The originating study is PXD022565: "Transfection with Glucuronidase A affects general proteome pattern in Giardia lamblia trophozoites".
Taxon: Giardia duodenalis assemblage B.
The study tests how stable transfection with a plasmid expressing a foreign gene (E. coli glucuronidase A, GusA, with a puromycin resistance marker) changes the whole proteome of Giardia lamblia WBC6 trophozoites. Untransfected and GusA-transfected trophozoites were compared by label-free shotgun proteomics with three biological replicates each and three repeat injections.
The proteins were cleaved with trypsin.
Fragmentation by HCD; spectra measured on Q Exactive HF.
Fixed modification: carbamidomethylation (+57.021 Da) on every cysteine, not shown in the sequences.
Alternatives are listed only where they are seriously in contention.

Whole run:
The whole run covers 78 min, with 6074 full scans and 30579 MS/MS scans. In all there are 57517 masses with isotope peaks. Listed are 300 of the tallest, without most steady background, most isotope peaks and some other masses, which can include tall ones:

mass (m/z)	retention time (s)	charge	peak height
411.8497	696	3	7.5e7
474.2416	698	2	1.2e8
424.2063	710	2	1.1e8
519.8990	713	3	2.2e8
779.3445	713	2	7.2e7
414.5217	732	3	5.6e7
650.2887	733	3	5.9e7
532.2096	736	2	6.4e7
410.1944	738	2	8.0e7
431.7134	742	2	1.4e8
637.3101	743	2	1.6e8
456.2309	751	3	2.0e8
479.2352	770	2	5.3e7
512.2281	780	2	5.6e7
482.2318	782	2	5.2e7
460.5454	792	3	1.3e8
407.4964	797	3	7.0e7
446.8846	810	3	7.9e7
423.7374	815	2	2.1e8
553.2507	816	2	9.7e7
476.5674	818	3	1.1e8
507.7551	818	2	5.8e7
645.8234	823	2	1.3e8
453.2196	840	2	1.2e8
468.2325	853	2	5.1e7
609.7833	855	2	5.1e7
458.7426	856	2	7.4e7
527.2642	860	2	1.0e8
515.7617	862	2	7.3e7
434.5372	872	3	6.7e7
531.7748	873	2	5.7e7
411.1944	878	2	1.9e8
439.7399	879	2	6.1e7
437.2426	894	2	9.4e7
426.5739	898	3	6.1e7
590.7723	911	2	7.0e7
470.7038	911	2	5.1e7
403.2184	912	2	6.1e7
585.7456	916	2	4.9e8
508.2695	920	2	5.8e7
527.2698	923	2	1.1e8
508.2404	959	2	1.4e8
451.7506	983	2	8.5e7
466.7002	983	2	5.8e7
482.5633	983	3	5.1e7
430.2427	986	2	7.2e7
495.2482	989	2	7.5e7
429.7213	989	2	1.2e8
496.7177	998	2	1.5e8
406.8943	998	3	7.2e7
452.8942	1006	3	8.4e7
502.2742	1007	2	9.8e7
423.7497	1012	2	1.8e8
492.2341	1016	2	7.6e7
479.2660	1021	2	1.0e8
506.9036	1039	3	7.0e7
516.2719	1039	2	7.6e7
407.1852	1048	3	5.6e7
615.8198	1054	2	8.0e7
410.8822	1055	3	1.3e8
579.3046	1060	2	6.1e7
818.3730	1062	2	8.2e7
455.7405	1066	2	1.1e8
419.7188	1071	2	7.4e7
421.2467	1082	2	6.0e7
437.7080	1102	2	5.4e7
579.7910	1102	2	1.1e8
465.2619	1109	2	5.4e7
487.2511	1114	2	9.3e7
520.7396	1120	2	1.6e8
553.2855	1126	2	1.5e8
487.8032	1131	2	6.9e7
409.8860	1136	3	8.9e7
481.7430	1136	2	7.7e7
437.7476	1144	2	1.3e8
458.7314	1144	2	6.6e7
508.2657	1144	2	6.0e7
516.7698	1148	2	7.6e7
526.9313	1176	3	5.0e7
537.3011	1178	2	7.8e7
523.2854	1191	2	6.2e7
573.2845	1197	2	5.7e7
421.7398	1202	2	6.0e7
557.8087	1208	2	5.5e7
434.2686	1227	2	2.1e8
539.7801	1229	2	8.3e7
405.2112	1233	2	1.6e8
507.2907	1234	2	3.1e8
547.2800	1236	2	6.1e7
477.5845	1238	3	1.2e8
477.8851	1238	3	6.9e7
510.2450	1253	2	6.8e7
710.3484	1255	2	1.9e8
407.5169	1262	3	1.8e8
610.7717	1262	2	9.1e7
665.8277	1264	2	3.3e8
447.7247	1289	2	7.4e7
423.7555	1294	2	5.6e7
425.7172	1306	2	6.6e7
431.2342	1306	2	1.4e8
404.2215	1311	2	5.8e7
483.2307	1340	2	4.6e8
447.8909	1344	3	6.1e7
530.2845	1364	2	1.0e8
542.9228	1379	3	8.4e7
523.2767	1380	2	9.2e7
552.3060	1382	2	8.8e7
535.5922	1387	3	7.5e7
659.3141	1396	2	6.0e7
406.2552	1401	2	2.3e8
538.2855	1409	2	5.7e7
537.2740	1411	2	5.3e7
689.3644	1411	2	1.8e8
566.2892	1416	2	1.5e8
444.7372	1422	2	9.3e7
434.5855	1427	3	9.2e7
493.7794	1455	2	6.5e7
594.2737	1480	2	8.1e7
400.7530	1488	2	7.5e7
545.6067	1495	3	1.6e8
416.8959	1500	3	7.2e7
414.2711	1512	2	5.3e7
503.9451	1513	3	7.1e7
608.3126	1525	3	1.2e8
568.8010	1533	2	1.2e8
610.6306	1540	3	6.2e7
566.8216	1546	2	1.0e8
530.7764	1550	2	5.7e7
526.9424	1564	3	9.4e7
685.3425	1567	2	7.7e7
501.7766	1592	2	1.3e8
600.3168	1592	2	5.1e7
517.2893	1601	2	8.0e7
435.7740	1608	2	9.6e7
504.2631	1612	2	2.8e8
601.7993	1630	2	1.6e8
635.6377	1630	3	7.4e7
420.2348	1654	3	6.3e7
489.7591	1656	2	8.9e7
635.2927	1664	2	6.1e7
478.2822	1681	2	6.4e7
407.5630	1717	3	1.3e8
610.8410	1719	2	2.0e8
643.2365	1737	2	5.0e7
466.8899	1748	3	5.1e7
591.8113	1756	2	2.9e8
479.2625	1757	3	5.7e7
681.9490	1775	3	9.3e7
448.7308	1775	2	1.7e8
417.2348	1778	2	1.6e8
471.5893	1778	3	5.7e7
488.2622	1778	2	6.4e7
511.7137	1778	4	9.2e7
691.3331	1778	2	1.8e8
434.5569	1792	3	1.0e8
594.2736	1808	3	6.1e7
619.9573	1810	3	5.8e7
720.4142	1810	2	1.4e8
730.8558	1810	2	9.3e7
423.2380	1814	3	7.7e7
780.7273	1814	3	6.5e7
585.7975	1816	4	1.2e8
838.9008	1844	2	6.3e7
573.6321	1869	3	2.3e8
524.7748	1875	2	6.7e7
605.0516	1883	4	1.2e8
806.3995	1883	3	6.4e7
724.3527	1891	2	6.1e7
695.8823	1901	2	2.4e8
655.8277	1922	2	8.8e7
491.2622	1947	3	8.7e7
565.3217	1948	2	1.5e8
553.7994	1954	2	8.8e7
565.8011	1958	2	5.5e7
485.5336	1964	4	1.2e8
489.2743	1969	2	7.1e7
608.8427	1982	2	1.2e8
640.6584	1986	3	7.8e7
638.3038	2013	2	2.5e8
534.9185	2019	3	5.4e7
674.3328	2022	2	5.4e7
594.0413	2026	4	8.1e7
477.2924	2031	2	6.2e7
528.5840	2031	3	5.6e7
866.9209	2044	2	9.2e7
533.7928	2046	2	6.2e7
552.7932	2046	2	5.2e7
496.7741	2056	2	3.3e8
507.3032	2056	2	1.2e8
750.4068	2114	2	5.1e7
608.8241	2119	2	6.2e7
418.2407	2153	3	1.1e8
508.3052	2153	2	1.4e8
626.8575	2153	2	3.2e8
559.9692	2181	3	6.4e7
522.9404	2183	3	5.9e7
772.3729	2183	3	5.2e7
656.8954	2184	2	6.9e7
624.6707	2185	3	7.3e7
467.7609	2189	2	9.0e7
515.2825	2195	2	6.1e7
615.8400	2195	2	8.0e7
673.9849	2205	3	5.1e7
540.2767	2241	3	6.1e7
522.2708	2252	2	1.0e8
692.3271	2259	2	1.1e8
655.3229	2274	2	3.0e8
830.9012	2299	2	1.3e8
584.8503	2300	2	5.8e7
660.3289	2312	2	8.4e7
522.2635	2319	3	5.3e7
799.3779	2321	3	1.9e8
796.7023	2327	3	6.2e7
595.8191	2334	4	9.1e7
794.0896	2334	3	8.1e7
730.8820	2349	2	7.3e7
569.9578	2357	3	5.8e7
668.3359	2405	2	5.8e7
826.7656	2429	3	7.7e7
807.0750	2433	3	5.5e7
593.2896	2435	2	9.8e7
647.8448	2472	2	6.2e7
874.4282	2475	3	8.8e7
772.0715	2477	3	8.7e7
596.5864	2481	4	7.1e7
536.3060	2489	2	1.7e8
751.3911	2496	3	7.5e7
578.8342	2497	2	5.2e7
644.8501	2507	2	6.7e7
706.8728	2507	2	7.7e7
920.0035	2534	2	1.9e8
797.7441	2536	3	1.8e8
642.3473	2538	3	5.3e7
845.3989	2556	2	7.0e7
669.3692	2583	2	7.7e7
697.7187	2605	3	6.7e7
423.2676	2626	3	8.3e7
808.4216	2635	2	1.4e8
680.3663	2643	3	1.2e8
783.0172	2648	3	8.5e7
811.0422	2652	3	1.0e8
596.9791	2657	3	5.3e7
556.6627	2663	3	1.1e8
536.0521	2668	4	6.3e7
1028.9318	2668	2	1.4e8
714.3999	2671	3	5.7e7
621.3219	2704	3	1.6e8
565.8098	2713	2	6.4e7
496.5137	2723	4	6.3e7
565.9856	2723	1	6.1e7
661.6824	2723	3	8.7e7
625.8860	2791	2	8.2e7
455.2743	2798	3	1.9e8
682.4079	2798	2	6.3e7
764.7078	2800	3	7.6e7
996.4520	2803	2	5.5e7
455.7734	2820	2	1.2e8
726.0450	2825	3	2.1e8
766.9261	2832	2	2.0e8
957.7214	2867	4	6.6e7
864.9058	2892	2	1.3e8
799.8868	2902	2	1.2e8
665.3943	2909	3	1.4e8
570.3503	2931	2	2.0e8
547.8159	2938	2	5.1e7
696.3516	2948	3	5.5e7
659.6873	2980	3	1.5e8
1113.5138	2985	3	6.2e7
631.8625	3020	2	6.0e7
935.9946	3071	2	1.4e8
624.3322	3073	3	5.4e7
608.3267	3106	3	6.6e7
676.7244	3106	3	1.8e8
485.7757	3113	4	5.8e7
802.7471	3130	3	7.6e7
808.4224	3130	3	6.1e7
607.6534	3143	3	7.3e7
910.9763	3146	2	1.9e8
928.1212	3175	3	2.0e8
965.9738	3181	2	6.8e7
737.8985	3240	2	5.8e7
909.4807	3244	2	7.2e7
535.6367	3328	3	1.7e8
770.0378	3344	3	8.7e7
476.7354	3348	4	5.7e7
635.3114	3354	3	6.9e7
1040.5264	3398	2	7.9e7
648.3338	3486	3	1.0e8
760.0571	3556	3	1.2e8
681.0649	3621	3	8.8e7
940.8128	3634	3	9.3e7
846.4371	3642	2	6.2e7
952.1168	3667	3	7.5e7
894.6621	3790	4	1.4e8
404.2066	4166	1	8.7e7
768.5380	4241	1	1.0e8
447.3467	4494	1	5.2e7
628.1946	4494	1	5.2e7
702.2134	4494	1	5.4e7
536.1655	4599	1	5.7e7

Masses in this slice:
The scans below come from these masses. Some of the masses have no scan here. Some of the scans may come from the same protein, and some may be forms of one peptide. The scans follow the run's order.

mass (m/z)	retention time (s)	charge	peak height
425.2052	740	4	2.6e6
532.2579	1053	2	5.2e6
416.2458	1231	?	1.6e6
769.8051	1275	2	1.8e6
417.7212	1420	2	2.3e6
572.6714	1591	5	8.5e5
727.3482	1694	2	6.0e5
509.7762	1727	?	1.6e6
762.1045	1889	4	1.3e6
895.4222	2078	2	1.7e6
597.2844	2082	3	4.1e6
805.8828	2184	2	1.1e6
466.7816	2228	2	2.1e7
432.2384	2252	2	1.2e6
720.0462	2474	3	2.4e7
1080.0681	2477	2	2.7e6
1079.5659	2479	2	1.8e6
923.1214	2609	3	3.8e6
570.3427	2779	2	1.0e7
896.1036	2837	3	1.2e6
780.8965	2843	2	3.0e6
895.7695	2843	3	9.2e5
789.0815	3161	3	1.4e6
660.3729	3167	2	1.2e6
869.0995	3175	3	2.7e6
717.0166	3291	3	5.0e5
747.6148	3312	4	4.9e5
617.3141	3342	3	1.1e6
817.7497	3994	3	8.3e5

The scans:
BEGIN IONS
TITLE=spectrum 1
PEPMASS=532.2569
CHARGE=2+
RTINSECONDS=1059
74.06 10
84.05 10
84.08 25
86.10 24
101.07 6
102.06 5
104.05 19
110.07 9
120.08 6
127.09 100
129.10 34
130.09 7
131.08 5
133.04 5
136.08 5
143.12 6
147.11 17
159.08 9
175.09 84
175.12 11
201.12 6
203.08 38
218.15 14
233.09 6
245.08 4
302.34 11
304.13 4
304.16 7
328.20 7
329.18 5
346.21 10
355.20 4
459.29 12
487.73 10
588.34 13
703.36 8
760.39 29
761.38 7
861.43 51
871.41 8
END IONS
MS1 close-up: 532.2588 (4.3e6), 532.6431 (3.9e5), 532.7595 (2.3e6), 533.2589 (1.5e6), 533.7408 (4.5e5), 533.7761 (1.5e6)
Best match: AMTGDELQAK (confidence 99%)
What each peak is: 147.11 y1 | 218.15 y2 | 346.21 y3 | 459.29 y4 | 588.34 y5 | 703.36 y6 | 760.39 y7 | 861.43 y8 | 203.08 b2 | 304.13 b3 | 129.10 y1-H2O | 130.09 y1-NH3 | 201.12 y2-NH3 | 328.20 y3-H2O | 329.18 y3-NH3 | 487.73 y9-H2O(2+) | 175.09 a2 | 131.08 internal TG-CO | 159.08 internal TG | 233.09 internal MT | 245.08 internal DE | 74.06 imm T | 84.05 imm E-H2O | 84.08 imm K-NH3 | 86.10 imm L/I | 101.07 imm Q | 102.06 imm E | 104.05 imm M

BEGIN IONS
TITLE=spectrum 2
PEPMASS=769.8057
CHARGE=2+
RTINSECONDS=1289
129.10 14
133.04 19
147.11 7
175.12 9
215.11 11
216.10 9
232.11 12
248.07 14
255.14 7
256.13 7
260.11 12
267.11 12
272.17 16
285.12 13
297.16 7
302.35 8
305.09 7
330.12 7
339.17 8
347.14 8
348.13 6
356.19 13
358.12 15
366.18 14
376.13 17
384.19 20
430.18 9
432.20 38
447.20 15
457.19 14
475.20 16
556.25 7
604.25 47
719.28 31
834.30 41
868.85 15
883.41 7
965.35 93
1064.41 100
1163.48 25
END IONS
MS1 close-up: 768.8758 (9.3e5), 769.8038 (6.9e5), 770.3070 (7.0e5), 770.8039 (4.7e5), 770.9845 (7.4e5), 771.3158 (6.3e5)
Best match: AGSCVVMDDGDCPR (confidence 99%)
Protein: Protein phosphatase 2C (QR46_3465, A0A132NS47)
What each peak is: 175.12 y1 | 272.17 y2 | 432.20 y3 | 604.25 y5 | 719.28 y6 | 834.30 y7 | 965.35 y8 | 1064.41 y9 | 1163.48 y10 | 216.10 b3 | 376.13 b4 | 475.20 b5 | 255.14 y2-NH3 | 358.12 b4-H2O | 457.19 b5-H2O | 556.25 b6-H2O | 348.13 a4 | 447.20 a5 | 232.11 internal CV-CO | 248.07 internal SC | 260.11 internal CV | 305.09 internal GSC | 347.14 internal SCV | 133.04 imm C(cam)

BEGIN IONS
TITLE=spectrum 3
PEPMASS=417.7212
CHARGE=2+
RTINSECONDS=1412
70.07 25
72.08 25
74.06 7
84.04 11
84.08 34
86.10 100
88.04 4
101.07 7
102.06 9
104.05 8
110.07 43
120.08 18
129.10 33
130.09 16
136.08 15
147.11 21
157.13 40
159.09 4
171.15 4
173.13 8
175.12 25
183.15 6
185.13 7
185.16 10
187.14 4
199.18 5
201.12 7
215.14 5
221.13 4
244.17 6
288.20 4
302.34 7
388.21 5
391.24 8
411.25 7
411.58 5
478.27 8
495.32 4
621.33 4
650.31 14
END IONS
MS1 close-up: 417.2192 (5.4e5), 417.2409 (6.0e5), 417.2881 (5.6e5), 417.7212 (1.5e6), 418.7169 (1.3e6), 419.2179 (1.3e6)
Best match: AIGDSPFK (confidence 98%)
Protein: Protein phosphatase 2C (QR46_3465, A0A132NS47)
What each peak is: 147.11 y1 | 391.24 y3 | 478.27 y4 | 650.31 y6 | 185.13 b2 | 129.10 y1-H2O | 130.09 y1-NH3 | 157.13 a2 | 70.07 imm P | 84.08 imm K-NH3 | 86.10 imm L/I | 88.04 imm D | 120.08 imm F

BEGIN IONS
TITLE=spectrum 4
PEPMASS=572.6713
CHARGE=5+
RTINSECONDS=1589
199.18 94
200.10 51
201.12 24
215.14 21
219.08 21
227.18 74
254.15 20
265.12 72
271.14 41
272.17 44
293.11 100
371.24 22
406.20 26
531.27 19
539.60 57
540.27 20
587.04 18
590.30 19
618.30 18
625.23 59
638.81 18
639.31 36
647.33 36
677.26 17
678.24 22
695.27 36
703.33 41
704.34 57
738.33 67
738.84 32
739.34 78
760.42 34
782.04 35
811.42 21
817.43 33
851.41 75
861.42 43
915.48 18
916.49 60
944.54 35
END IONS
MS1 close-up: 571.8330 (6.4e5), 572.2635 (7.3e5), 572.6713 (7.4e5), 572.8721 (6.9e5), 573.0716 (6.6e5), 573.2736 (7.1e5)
Best match: unknown

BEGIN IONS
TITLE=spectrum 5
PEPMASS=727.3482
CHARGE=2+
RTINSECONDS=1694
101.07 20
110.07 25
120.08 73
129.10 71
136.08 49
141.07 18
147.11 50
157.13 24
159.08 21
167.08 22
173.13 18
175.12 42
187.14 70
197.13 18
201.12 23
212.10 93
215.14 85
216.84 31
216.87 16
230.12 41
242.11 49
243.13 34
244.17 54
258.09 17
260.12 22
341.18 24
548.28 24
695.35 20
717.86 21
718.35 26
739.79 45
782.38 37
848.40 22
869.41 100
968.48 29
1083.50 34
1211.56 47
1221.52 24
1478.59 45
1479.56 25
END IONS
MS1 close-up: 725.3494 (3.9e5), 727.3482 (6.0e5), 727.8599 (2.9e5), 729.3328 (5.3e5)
Best match: LEGADVSSFSTAGGR (confidence 99%)
What each peak is: 175.12 y1 | 548.28 y6 | 695.35 y7 | 782.38 y8 | 869.41 y9 | 968.48 y10 | 1083.50 y11 | 1211.56 y13 | 243.13 b2 | 215.14 a2 | 718.35 p-H2O(2+) | 242.11 internal STA-H2O | 260.12 internal STA | 120.08 imm F

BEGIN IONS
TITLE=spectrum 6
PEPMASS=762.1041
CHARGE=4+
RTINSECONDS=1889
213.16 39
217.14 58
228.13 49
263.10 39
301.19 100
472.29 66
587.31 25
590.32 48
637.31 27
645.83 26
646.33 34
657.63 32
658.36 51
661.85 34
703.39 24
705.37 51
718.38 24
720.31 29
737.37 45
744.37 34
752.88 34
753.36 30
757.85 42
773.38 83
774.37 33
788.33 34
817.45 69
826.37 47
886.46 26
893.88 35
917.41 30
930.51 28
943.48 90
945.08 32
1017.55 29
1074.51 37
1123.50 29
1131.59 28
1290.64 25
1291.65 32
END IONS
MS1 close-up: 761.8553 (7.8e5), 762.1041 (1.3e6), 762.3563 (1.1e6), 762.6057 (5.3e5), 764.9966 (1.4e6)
Best match: LVMEHVQGNDAAQHSSEHMGIDADSLPR at M+1 (confidence 90%)
What each peak is: 472.29 y4 | 587.31 y5 | 658.36 y6 | 773.38 y7 | 886.46 y8 | 943.48 y9 | 1074.51 y10 | 757.85 y14(2+) | 826.37 y15(2+) | 213.16 b2 | 917.41 b17(2+) | 657.63 b18(3+) | 720.31 b20(3+) | 228.13 y4-NH3(2+)

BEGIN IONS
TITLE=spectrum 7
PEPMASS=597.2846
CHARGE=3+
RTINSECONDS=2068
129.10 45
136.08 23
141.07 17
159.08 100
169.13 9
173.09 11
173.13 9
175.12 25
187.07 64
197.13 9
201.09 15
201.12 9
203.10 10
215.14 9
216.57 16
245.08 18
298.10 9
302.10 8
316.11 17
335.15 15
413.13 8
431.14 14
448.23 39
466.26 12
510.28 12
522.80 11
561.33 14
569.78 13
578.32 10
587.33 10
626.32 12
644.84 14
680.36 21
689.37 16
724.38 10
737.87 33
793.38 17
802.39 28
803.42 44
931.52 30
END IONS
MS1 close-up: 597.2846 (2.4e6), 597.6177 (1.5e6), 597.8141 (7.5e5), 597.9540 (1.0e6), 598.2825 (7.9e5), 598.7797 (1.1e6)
Best match: DAEDADELKNQILCR (confidence 99%)
What each peak is: 175.12 y1 | 335.15 y2 | 448.23 y3 | 689.37 y5 | 803.42 y6 | 931.52 y7 | 466.26 y7(2+) | 522.80 y8(2+) | 587.33 y9(2+) | 644.84 y10(2+) | 680.36 y11(2+) | 737.87 y12(2+) | 802.39 y13(2+) | 187.07 b2 | 316.11 b3 | 431.14 b4 | 578.32 y9-H2O(2+) | 793.38 y13-H2O(2+) | 298.10 b3-H2O | 413.13 b4-H2O | 159.08 a2 | 173.09 internal AE-CO | 201.09 internal AE | 245.08 internal ED | 302.10 internal DAD

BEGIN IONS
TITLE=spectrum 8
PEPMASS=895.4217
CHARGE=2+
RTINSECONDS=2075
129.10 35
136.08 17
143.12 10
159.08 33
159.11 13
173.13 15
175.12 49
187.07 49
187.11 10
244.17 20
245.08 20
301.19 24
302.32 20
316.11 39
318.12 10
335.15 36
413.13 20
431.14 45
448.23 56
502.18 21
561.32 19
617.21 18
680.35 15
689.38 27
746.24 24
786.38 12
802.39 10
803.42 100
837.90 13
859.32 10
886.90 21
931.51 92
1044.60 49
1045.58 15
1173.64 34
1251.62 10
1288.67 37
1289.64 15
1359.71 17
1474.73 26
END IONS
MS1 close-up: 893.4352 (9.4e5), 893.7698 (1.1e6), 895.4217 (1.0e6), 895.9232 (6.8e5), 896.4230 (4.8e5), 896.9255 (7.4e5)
Same neutral mass as scan 7, in a different charge state and at about the same time. Recurring here: that scan's y1, y2, y3, y5, y6, y7, y11(2+) and y13(2+).
Best match: DAEDADELKNQILCR (confidence 99%)
What each peak is: 175.12 y1 | 335.15 y2 | 448.23 y3 | 561.32 y4 | 689.38 y5 | 803.42 y6 | 931.51 y7 | 1044.60 y8 | 1173.64 y9 | 1288.67 y10 | 1359.71 y11 | 680.35 y11(2+) | 1474.73 y12 | 802.39 y13(2+) | 837.90 y14(2+) | 187.07 b2 | 316.11 b3 | 431.14 b4 | 502.18 b5 | 617.21 b6 | 746.24 b7 | 859.32 b8 | 318.12 y2-NH3 | 413.13 b4-H2O | 159.08 a2 | 886.90 p-NH3(2+) | 245.08 internal ED

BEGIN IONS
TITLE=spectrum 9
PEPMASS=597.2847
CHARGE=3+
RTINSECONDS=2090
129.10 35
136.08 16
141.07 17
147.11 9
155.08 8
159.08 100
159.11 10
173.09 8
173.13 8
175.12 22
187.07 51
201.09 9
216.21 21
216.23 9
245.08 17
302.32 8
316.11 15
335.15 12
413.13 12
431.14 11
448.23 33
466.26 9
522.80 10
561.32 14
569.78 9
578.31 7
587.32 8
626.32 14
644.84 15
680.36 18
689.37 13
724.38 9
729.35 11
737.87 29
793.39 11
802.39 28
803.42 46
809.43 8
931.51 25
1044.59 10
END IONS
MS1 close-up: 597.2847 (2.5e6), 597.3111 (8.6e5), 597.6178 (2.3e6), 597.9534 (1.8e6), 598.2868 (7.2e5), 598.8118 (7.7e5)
Same precursor as scan 7 and at about the same time. The peaks in common include scan 7's y7, y7(2+), y8(2+), y9(2+), y10(2+), y11(2+), y12(2+) and y13(2+).
Best match: DAEDADELKNQILCR (confidence 99%)
What each peak is: 175.12 y1 | 335.15 y2 | 448.23 y3 | 561.32 y4 | 689.37 y5 | 803.42 y6 | 931.51 y7 | 466.26 y7(2+) | 1044.59 y8 | 522.80 y8(2+) | 587.32 y9(2+) | 644.84 y10(2+) | 680.36 y11(2+) | 737.87 y12(2+) | 802.39 y13(2+) | 187.07 b2 | 316.11 b3 | 431.14 b4 | 578.31 y9-H2O(2+) | 729.35 y12-NH3(2+) | 793.39 y13-H2O(2+) | 413.13 b4-H2O | 159.08 a2 | 173.09 internal AE-CO | 201.09 internal AE | 245.08 internal ED

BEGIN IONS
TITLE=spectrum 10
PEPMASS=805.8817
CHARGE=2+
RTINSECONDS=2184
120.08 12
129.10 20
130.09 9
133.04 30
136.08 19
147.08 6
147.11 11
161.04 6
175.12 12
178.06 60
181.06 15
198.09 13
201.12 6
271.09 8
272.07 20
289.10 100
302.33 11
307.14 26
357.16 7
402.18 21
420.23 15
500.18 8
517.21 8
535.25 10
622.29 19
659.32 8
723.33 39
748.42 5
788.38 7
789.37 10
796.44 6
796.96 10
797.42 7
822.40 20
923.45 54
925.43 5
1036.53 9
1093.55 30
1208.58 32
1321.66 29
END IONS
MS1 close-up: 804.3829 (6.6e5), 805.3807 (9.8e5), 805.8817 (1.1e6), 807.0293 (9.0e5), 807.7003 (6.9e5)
Best match: CQLDGITVTSDLCK at M+1 (confidence 99%)
What each peak is: 147.11 y1 | 307.14 y2 | 420.23 y3 | 535.25 y4 | 622.29 y5 | 723.33 y6 | 822.40 y7 | 923.45 y8 | 1036.53 y9 | 1093.55 y10 | 1208.58 y11 | 1321.66 y12 | 289.10 b2 | 402.18 b3 | 517.21 b4 | 129.10 y1-H2O | 130.09 y1-NH3 | 271.09 b2-H2O | 272.07 b2-NH3 | 500.18 b4-NH3 | 133.04 a1 | 201.12 internal TV

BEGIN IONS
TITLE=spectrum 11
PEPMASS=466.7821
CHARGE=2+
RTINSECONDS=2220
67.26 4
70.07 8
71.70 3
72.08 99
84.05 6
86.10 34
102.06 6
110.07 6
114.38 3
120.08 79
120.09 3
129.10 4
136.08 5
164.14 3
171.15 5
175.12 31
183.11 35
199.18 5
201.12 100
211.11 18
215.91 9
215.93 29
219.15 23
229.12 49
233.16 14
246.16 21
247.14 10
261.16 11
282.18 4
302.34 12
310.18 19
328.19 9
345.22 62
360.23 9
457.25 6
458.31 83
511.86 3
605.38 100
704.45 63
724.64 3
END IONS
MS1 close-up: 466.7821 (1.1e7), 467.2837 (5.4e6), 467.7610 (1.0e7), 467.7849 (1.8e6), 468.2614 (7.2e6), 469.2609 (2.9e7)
Best match: EVVFLVAR (confidence 99%)
What each peak is: 175.12 y1 | 246.16 y2 | 345.22 y3 | 458.31 y4 | 605.38 y5 | 704.45 y6 | 229.12 b2 | 211.11 b2-H2O | 310.18 b3-H2O | 457.25 b4-H2O | 102.06 a1 | 201.12 a2 | 219.15 internal VF-CO | 233.16 internal FL-CO | 247.14 internal VF | 261.16 internal FL | 360.23 internal VFL | 72.08 imm V | 84.05 imm E-H2O | 86.10 imm L/I | 120.08 imm F

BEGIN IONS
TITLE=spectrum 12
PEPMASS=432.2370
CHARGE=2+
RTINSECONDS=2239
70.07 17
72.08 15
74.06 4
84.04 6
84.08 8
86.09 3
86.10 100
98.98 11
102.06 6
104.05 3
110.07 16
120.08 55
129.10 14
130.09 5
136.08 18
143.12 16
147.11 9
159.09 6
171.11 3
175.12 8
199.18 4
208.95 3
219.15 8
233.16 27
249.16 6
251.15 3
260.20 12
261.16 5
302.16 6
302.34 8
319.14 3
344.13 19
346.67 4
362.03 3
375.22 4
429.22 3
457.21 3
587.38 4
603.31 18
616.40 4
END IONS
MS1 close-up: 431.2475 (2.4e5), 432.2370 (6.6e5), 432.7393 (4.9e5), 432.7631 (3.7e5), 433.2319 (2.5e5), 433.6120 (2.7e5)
Best match: IFPMDLK (confidence 98%)
Protein: Protein phosphatase 2C (QR46_3465, A0A132NS47)
What each peak is: 147.11 y1 | 260.20 y2 | 375.22 y3 | 603.31 y5 | 302.16 y5(2+) | 261.16 b2 | 129.10 y1-H2O | 130.09 y1-NH3 | 233.16 a2 | 344.13 internal PMD | 457.21 internal PMDL | 70.07 imm P | 84.08 imm K-NH3 | 86.10 imm L/I | 104.05 imm M | 120.08 imm F

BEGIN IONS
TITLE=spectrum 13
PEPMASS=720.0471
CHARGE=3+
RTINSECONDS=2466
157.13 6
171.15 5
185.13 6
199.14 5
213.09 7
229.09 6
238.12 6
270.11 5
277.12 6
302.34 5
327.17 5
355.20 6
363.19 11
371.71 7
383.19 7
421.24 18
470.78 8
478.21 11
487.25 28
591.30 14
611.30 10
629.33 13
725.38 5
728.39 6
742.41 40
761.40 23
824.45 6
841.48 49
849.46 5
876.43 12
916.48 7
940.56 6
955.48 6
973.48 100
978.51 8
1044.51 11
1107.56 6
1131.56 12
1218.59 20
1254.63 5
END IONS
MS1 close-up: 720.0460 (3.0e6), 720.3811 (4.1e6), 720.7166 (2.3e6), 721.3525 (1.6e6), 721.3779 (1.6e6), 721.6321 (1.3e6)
Best match: SDKNALLVVSSAPDGIIDSEK (confidence 99%)
What each peak is: 363.19 y3 | 478.21 y4 | 591.30 y5 | 761.40 y7 | 876.43 y8 | 973.48 y9 | 487.25 y9(2+) | 1044.51 y10 | 1131.56 y11 | 1218.59 y12 | 629.33 b6 | 742.41 b7 | 371.71 b7(2+) | 841.48 b8 | 421.24 b8(2+) | 470.78 b9(2+) | 955.48 y9-H2O | 725.38 b7-NH3 | 824.45 b8-NH3 | 157.13 internal AL-CO | 171.15 internal VV-CO | 185.13 internal AL | 199.14 internal VV | 213.09 internal PD | 270.11 internal PDG | 383.19 internal PDGI | 611.30 internal PDGIID

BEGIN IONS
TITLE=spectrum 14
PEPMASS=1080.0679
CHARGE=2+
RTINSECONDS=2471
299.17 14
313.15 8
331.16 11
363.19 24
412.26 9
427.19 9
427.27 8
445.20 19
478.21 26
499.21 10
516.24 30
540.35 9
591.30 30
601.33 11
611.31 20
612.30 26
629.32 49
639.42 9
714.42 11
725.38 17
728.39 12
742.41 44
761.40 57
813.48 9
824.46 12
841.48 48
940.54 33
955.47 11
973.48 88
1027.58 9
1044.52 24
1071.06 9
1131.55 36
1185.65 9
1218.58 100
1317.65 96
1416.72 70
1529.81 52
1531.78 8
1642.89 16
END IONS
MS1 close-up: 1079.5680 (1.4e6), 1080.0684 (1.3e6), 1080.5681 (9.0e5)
Best match: SDKNALLVVSSAPDGIIDSEK at M+1 (confidence 99%)
What each peak is: 363.19 y3 | 478.21 y4 | 591.30 y5 | 761.40 y7 | 973.48 y9 | 1044.52 y10 | 1131.55 y11 | 1218.58 y12 | 1317.65 y13 | 1416.72 y14 | 1529.81 y15 | 1642.89 y16 | 331.16 b3 | 445.20 b4 | 516.24 b5 | 629.32 b6 | 742.41 b7 | 841.48 b8 | 940.54 b9 | 1027.58 b10 | 1185.65 b12 | 955.47 y9-H2O | 313.15 b3-H2O | 427.19 b4-H2O | 499.21 b5-NH3 | 612.30 b6-NH3 | 725.38 b7-NH3 | 824.46 b8-NH3 | 601.33 a6 | 714.42 a7 | 813.48 a8 | 1071.06 p-NH3(2+) | 299.17 internal NAL | 427.27 internal KNAL | 611.31 internal PDGIID

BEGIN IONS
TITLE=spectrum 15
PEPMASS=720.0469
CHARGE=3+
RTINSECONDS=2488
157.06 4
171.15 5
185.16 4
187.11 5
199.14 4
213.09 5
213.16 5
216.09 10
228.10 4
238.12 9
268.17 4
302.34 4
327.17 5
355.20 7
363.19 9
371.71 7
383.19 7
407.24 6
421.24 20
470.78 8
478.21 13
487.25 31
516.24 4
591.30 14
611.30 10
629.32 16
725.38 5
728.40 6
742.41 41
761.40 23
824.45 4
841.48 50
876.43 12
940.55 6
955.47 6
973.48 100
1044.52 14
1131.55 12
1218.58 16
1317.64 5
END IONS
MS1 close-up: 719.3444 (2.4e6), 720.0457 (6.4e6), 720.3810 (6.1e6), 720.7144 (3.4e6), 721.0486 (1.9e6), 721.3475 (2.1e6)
The same precursor as scan 13 and at about the same time. Shared peaks include scan 13's y5, y7, y8, y9, y9(2+), y10, y11 and y12.
Best match: SDKNALLVVSSAPDGIIDSEK (confidence 99%)
What each peak is: 363.19 y3 | 478.21 y4 | 591.30 y5 | 761.40 y7 | 876.43 y8 | 973.48 y9 | 487.25 y9(2+) | 1044.52 y10 | 1131.55 y11 | 1218.58 y12 | 1317.64 y13 | 516.24 b5 | 629.32 b6 | 742.41 b7 | 371.71 b7(2+) | 841.48 b8 | 421.24 b8(2+) | 940.55 b9 | 470.78 b9(2+) | 955.47 y9-H2O | 725.38 b7-NH3 | 824.45 b8-NH3 | 171.15 internal VV-CO | 185.16 internal LV-CO | 187.11 internal VS | 199.14 internal VV | 213.09 internal PD | 213.16 internal LV | 383.19 internal PDGI | 611.30 internal PDGIID

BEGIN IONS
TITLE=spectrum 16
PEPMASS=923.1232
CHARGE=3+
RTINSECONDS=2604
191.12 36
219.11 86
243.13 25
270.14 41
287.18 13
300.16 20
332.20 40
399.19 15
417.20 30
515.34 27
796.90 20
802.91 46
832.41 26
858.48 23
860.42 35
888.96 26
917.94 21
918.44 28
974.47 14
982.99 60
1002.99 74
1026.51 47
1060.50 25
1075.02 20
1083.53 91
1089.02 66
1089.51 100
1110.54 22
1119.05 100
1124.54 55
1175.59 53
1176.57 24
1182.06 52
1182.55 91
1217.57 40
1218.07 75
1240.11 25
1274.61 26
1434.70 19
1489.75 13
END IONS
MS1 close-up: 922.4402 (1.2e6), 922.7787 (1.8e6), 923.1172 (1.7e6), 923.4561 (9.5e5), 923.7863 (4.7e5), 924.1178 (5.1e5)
Best match: SSLELANSGMLASTTGATTDEVDALRR at M+1 (confidence 90%)
What each peak is: 515.34 y4 | 858.48 y7 | 1175.59 y10 | 796.90 y15(2+) | 832.41 y16(2+) | 888.96 y17(2+) | 982.99 y19(2+) | 1026.51 y20(2+) | 1083.53 y21(2+) | 1119.05 y22(2+) | 1240.11 y24(2+) | 417.20 b4 | 974.47 y19-NH3(2+) | 1075.02 y21-NH3(2+) | 1110.54 y22-NH3(2+) | 270.14 b3-H2O | 399.19 b4-H2O | 300.16 internal DAL

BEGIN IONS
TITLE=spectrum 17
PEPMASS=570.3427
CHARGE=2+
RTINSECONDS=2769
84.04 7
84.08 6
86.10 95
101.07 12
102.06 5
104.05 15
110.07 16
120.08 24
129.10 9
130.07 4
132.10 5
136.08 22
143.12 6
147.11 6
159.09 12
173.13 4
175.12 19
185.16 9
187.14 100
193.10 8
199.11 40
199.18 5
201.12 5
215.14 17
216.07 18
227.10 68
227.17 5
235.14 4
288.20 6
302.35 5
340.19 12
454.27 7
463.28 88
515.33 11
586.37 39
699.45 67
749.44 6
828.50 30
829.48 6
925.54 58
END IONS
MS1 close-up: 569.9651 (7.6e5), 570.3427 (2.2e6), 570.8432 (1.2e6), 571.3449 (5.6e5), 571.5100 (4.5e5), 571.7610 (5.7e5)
Best match: TIPEIANILR (confidence 99%)
What each peak is: 175.12 y1 | 288.20 y2 | 515.33 y4 | 586.37 y5 | 699.45 y6 | 828.50 y7 | 925.54 y8 | 463.28 y8(2+) | 215.14 b2 | 454.27 y8-H2O(2+) | 187.14 a2 | 199.11 internal PE-CO | 199.18 internal IL-CO | 227.10 internal PE | 227.17 internal IL | 340.19 internal IPE | 84.04 imm E-H2O | 86.10 imm L/I | 102.06 imm E

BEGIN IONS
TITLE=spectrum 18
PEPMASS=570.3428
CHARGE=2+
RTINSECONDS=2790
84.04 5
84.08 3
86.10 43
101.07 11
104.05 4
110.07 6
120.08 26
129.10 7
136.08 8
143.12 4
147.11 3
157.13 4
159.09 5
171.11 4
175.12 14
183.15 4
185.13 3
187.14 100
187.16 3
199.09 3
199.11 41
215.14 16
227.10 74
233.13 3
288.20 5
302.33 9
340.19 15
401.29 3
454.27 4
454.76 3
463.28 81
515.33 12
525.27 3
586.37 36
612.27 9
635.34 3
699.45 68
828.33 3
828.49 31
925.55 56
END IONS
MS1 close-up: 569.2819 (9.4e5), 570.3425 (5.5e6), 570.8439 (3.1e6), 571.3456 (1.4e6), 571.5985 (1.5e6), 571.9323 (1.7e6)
The same precursor as scan 17 and at about the same time. Shared peaks include that scan's y1, y2, y4, y5, y6, y7, y8 and y8(2+).
Best match: TIPEIANILR (confidence 99%)
What each peak is: 175.12 y1 | 288.20 y2 | 401.29 y3 | 515.33 y4 | 586.37 y5 | 699.45 y6 | 828.49 y7 | 925.55 y8 | 463.28 y8(2+) | 215.14 b2 | 454.27 y8-H2O(2+) | 454.76 y8-NH3(2+) | 187.14 a2 | 157.13 internal IA-CO | 185.13 internal IA | 199.11 internal PE-CO | 227.10 internal PE | 340.19 internal IPE | 525.27 internal PEIAN | 84.04 imm E-H2O | 86.10 imm L/I

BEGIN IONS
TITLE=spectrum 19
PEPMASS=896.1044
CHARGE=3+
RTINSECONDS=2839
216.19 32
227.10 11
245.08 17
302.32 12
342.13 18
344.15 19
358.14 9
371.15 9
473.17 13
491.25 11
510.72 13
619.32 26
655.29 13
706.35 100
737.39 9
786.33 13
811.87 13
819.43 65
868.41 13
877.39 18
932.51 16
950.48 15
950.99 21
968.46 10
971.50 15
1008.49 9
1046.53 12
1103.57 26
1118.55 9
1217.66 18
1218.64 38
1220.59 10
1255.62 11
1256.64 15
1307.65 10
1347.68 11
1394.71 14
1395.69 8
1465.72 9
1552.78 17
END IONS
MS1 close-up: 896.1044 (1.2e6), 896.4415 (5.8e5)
Best match: MPEDLAEPHISASGFGNLISGATSQR at M+1 (confidence 99%)
What each peak is: 491.25 y4 | 619.32 y6 | 706.35 y7 | 819.43 y8 | 932.51 y9 | 1103.57 y11 | 1307.65 y13 | 1394.71 y14 | 1465.72 y15 | 1552.78 y16 | 950.48 y19(2+) | 358.14 b3 | 473.17 b4 | 786.33 b7 | 510.72 b9(2+) | 877.39 b17(2+) | 1220.59 y24-NH3(2+) | 868.41 b17-H2O(2+) | 227.10 internal PE | 245.08 internal ED | 342.13 internal PED | 655.29 internal PEDLAE | 950.99 y19(2+) 13C

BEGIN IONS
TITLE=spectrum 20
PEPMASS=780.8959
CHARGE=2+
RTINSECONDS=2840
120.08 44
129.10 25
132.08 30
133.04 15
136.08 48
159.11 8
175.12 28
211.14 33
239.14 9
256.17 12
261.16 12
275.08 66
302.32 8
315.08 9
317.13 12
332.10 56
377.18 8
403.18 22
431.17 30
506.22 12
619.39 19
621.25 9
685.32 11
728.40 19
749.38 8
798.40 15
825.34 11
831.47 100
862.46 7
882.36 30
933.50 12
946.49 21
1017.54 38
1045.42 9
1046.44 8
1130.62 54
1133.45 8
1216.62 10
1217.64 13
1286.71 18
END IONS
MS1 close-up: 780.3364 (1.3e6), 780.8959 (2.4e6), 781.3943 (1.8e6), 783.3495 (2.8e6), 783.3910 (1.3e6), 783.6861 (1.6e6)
Best match: NCGVIADPDIFALR (confidence 99%)
Protein: Protein phosphatase 2C (QR46_3465, A0A132NS47)
What each peak is: 175.12 y1 | 619.39 y5 | 831.47 y7 | 946.49 y8 | 1017.54 y9 | 1130.62 y10 | 1286.71 y12 | 275.08 b2 | 332.10 b3 | 431.17 b4 | 315.08 b3-NH3 | 403.18 a4 | 317.13 internal CGV | 120.08 imm F | 133.04 imm C(cam)

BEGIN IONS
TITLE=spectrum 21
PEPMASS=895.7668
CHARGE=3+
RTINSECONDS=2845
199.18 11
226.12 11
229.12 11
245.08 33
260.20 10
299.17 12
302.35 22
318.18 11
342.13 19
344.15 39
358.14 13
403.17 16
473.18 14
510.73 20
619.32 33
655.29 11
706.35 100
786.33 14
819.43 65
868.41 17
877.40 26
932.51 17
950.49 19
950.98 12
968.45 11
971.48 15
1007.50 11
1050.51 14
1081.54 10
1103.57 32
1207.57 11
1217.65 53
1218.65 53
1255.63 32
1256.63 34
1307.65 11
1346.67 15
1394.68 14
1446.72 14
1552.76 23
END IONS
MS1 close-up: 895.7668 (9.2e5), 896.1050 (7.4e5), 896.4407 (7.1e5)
Best match: MPEDLAEPHISASGFGNLISGATSQR (confidence 99%)
What each peak is: 619.32 y6 | 706.35 y7 | 819.43 y8 | 932.51 y9 | 1103.57 y11 | 1307.65 y13 | 1394.68 y14 | 1552.76 y16 | 950.49 y19(2+) | 1050.51 y21(2+) | 358.14 b3 | 473.18 b4 | 786.33 b7 | 510.73 b9(2+) | 877.40 b17(2+) | 229.12 internal DL | 245.08 internal ED | 342.13 internal PED | 655.29 internal PEDLAE

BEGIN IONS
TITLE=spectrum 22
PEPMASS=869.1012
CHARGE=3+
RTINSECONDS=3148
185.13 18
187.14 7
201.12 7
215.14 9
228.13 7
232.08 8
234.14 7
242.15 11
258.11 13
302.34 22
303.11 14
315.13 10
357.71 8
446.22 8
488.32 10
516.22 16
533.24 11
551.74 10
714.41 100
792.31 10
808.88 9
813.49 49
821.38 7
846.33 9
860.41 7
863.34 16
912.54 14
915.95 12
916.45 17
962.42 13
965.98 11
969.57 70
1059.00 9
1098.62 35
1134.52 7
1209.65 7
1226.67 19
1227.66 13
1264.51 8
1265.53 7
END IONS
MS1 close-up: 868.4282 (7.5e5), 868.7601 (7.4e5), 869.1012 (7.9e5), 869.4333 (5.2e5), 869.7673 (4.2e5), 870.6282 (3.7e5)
Best match: FSGNEDAAAVCAALQEGVVPETVLR at M+2 (confidence 90%)
What each peak is: 488.32 y4 | 714.41 y6 | 357.71 y6(2+) | 813.49 y7 | 912.54 y8 | 969.57 y9 | 1098.62 y10 | 1226.67 y11 | 792.31 b8 | 863.34 b9 | 962.42 b10 | 1264.51 b13 | 1209.65 y11-NH3 | 846.33 b9-NH3 | 185.13 internal AL | 201.12 internal TV | 232.08 internal CA | 242.15 internal LQ | 258.11 internal QE | 303.11 internal CAA | 315.13 internal QEG

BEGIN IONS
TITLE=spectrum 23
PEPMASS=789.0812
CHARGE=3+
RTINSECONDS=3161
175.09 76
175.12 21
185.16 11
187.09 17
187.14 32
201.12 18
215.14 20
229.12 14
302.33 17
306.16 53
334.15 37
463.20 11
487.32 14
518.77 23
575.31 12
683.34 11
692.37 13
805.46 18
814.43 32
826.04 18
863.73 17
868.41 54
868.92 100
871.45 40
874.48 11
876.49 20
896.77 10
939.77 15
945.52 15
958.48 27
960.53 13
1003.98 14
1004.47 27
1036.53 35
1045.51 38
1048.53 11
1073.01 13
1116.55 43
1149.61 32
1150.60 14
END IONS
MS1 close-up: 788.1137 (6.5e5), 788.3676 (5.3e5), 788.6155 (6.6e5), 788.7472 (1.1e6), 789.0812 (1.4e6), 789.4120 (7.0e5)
Best match: ELLQHAIACLVASSGPDDQLVK at M+1 (confidence 99%)
Protein: Protein phosphatase 2C (QR46_3465, A0A132NS47)
What each peak is: 487.32 y4 | 814.43 y7 | 871.45 y8 | 958.48 y9 | 1045.51 y10 | 1116.55 y11 | 692.37 b6 | 805.46 b7 | 876.49 b8 | 1036.53 b9 | 518.77 b9(2+) | 1149.61 b10 | 575.31 b10(2+) | 215.14 a2

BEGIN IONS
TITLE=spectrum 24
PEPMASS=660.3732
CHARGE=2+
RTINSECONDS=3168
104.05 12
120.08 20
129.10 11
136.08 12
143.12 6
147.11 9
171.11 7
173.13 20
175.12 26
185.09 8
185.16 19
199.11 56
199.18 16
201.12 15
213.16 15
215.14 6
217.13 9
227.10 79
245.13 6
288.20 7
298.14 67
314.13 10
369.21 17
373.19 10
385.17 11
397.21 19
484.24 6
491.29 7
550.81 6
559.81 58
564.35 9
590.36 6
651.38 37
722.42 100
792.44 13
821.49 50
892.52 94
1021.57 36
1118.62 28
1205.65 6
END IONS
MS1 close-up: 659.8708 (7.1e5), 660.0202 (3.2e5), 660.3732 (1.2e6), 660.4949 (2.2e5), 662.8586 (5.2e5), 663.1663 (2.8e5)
Best match: ISPEAVASYLLR at M+1 (confidence 99%)
Protein: Protein phosphatase 2C (QR46_3465, A0A132NS47)
What each peak is: 175.12 y1 | 288.20 y2 | 564.35 y4 | 651.38 y5 | 722.42 y6 | 821.49 y7 | 892.52 y8 | 1021.57 y9 | 1118.62 y10 | 559.81 y10(2+) | 1205.65 y11 | 201.12 b2 | 550.81 y10-H2O(2+) | 173.13 a2 | 143.12 internal AV-CO | 171.11 internal AV | 185.09 internal SP | 199.11 internal PE-CO | 227.10 internal PE | 298.14 internal PEA | 314.13 internal SPE | 385.17 internal SPEA | 397.21 internal PEAV | 136.08 imm Y

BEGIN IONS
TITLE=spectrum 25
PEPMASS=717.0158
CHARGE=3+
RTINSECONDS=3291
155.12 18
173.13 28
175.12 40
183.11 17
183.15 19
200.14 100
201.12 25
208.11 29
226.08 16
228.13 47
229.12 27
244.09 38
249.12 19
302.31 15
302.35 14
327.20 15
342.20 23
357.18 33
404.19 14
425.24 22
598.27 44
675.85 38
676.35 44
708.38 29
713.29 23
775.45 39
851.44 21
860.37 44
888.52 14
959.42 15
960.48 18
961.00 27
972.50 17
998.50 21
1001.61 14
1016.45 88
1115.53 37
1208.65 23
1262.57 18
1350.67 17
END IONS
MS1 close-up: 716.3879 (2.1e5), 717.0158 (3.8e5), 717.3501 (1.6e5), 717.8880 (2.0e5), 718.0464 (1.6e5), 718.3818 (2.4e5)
Best match: QDLIDSITFVGVFDGHGGDR at M+1 (confidence 99%)
Protein: Protein phosphatase 2C (QR46_3465, A0A132NS47)
What each peak is: 175.12 y1 | 404.19 y4 | 598.27 y6 | 713.29 y7 | 860.37 y8 | 959.42 y9 | 1016.45 y10 | 1115.53 y11 | 1262.57 y12 | 244.09 b2 | 357.18 b3 | 226.08 b2-H2O | 342.20 internal DLI

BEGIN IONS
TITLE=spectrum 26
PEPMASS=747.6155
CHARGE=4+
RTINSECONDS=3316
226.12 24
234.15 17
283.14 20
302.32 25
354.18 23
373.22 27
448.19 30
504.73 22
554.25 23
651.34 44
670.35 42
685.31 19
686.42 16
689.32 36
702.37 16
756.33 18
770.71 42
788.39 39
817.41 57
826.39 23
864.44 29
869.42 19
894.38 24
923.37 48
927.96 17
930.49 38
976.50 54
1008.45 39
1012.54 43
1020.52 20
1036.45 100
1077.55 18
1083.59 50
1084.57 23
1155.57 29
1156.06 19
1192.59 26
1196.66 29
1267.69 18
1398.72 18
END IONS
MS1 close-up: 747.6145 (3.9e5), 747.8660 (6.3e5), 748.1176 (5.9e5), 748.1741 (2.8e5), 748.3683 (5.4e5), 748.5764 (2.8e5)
Best match: AACSDDRFLPGAGAAEMALATQLHDLASK (confidence 90%)
What each peak is: 234.15 y2 | 670.35 y6 | 1012.54 y9 | 1083.59 y10 | 1196.66 y11 | 1267.69 y12 | 1398.72 y13 | 927.96 y19(2+) | 976.50 y20(2+) | 651.34 y20(3+) | 923.37 b8 | 1036.45 b9 | 1008.45 a9 | 226.12 internal PGA | 283.14 internal PGAG | 354.18 internal PGAGA

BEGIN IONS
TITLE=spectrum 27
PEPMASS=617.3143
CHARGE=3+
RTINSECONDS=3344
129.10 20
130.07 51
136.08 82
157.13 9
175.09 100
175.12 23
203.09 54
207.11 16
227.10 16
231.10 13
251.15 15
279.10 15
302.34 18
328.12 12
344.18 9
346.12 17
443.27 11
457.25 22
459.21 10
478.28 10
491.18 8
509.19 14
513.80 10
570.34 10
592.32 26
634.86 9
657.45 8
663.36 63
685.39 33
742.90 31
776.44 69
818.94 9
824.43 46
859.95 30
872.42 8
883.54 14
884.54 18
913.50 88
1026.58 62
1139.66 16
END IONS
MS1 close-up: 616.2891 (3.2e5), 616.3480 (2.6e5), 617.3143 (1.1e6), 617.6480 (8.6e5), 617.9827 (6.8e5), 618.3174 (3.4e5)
Best match: MAYDTEILHLAAQFAR (confidence 99%)
What each peak is: 175.12 y1 | 592.32 y5 | 663.36 y6 | 776.44 y7 | 913.50 y8 | 457.25 y8(2+) | 1026.58 y9 | 513.80 y9(2+) | 1139.66 y10 | 570.34 y10(2+) | 634.86 y11(2+) | 685.39 y12(2+) | 742.90 y13(2+) | 824.43 y14(2+) | 859.95 y15(2+) | 203.09 b2 | 175.09 a2 | 231.10 internal TE | 251.15 internal LH | 279.10 internal YD | 328.12 internal DTE-H2O | 344.18 internal TEI | 346.12 internal DTE | 459.21 internal DTEI | 509.19 internal YDTE | 136.08 imm Y

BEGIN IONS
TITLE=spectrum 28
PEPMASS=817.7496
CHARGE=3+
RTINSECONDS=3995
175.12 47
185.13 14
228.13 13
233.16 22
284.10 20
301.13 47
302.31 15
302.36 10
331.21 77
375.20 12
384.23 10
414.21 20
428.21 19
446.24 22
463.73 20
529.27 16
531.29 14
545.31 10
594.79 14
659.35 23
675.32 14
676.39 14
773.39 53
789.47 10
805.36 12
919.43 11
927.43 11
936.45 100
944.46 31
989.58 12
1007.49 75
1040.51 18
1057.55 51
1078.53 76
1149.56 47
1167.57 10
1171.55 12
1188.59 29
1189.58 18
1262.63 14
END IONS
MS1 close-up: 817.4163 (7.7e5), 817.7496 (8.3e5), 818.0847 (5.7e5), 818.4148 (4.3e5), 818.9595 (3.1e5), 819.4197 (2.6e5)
Best match: WNIFNPTALMLAAAYNNVDGVR at M+1 (confidence 99%)
What each peak is: 175.12 y1 | 331.21 y3 | 446.24 y4 | 545.31 y5 | 659.35 y6 | 773.39 y7 | 936.45 y8 | 1007.49 y9 | 1078.53 y10 | 1149.56 y11 | 301.13 b2 | 414.21 b3 | 675.32 b5 | 944.46 b8 | 1057.55 b9 | 1188.59 b10 | 919.43 y8-NH3 | 284.10 b2-NH3 | 927.43 b8-NH3 | 1040.51 b9-NH3 | 1171.55 b10-NH3 | 185.13 internal AL | 228.13 internal NI | 375.20 internal NIF

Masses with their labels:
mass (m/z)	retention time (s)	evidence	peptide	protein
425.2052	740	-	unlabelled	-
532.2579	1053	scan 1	AMTGDELQAK	-
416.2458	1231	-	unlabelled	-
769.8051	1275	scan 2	AGSCVVMDDGDCPR	Protein phosphatase 2C (A0A132NS47)
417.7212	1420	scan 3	AIGDSPFK	Protein phosphatase 2C (A0A132NS47)
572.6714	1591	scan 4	unlabelled	-
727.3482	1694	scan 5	LEGADVSSFSTAGGR	-
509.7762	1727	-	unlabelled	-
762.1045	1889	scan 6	LVMEHVQGNDAAQHSSEHMGIDADSLPR at M+1	-
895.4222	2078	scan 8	DAEDADELKNQILCR	-
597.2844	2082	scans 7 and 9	DAEDADELKNQILCR	-
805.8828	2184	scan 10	CQLDGITVTSDLCK at M+1	-
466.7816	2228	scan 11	EVVFLVAR	-
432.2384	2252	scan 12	IFPMDLK	Protein phosphatase 2C (A0A132NS47)
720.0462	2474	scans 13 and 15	SDKNALLVVSSAPDGIIDSEK	-
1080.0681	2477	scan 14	SDKNALLVVSSAPDGIIDSEK at M+1	-
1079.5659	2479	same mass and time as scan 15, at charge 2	SDKNALLVVSSAPDGIIDSEK	-
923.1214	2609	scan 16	SSLELANSGMLASTTGATTDEVDALRR at M+1	-
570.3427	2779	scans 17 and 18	TIPEIANILR	-
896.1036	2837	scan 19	MPEDLAEPHISASGFGNLISGATSQR at M+1	-
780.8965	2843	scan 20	NCGVIADPDIFALR	Protein phosphatase 2C (A0A132NS47)
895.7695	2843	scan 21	MPEDLAEPHISASGFGNLISGATSQR	-
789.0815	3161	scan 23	ELLQHAIACLVASSGPDDQLVK at M+1	Protein phosphatase 2C (A0A132NS47)
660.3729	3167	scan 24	ISPEAVASYLLR at M+1	Protein phosphatase 2C (A0A132NS47)
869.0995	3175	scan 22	FSGNEDAAAVCAALQEGVVPETVLR at M+2	-
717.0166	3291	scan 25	QDLIDSITFVGVFDGHGGDR at M+1	Protein phosphatase 2C (A0A132NS47)
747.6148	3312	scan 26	AACSDDRFLPGAGAAEMALATQLHDLASK	-
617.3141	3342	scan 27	MAYDTEILHLAAQFAR	-
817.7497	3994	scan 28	WNIFNPTALMLAAAYNNVDGVR at M+1	-

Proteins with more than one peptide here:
- Scans 2, 3, 12, 20, 23, 24 and 25: 7 peptides of Protein phosphatase 2C (QR46_3465, A0A132NS47). These scans cover residues 48-67, 85-91, 172-185, 195-216, 278-299 and 350-361 of its 398 residues.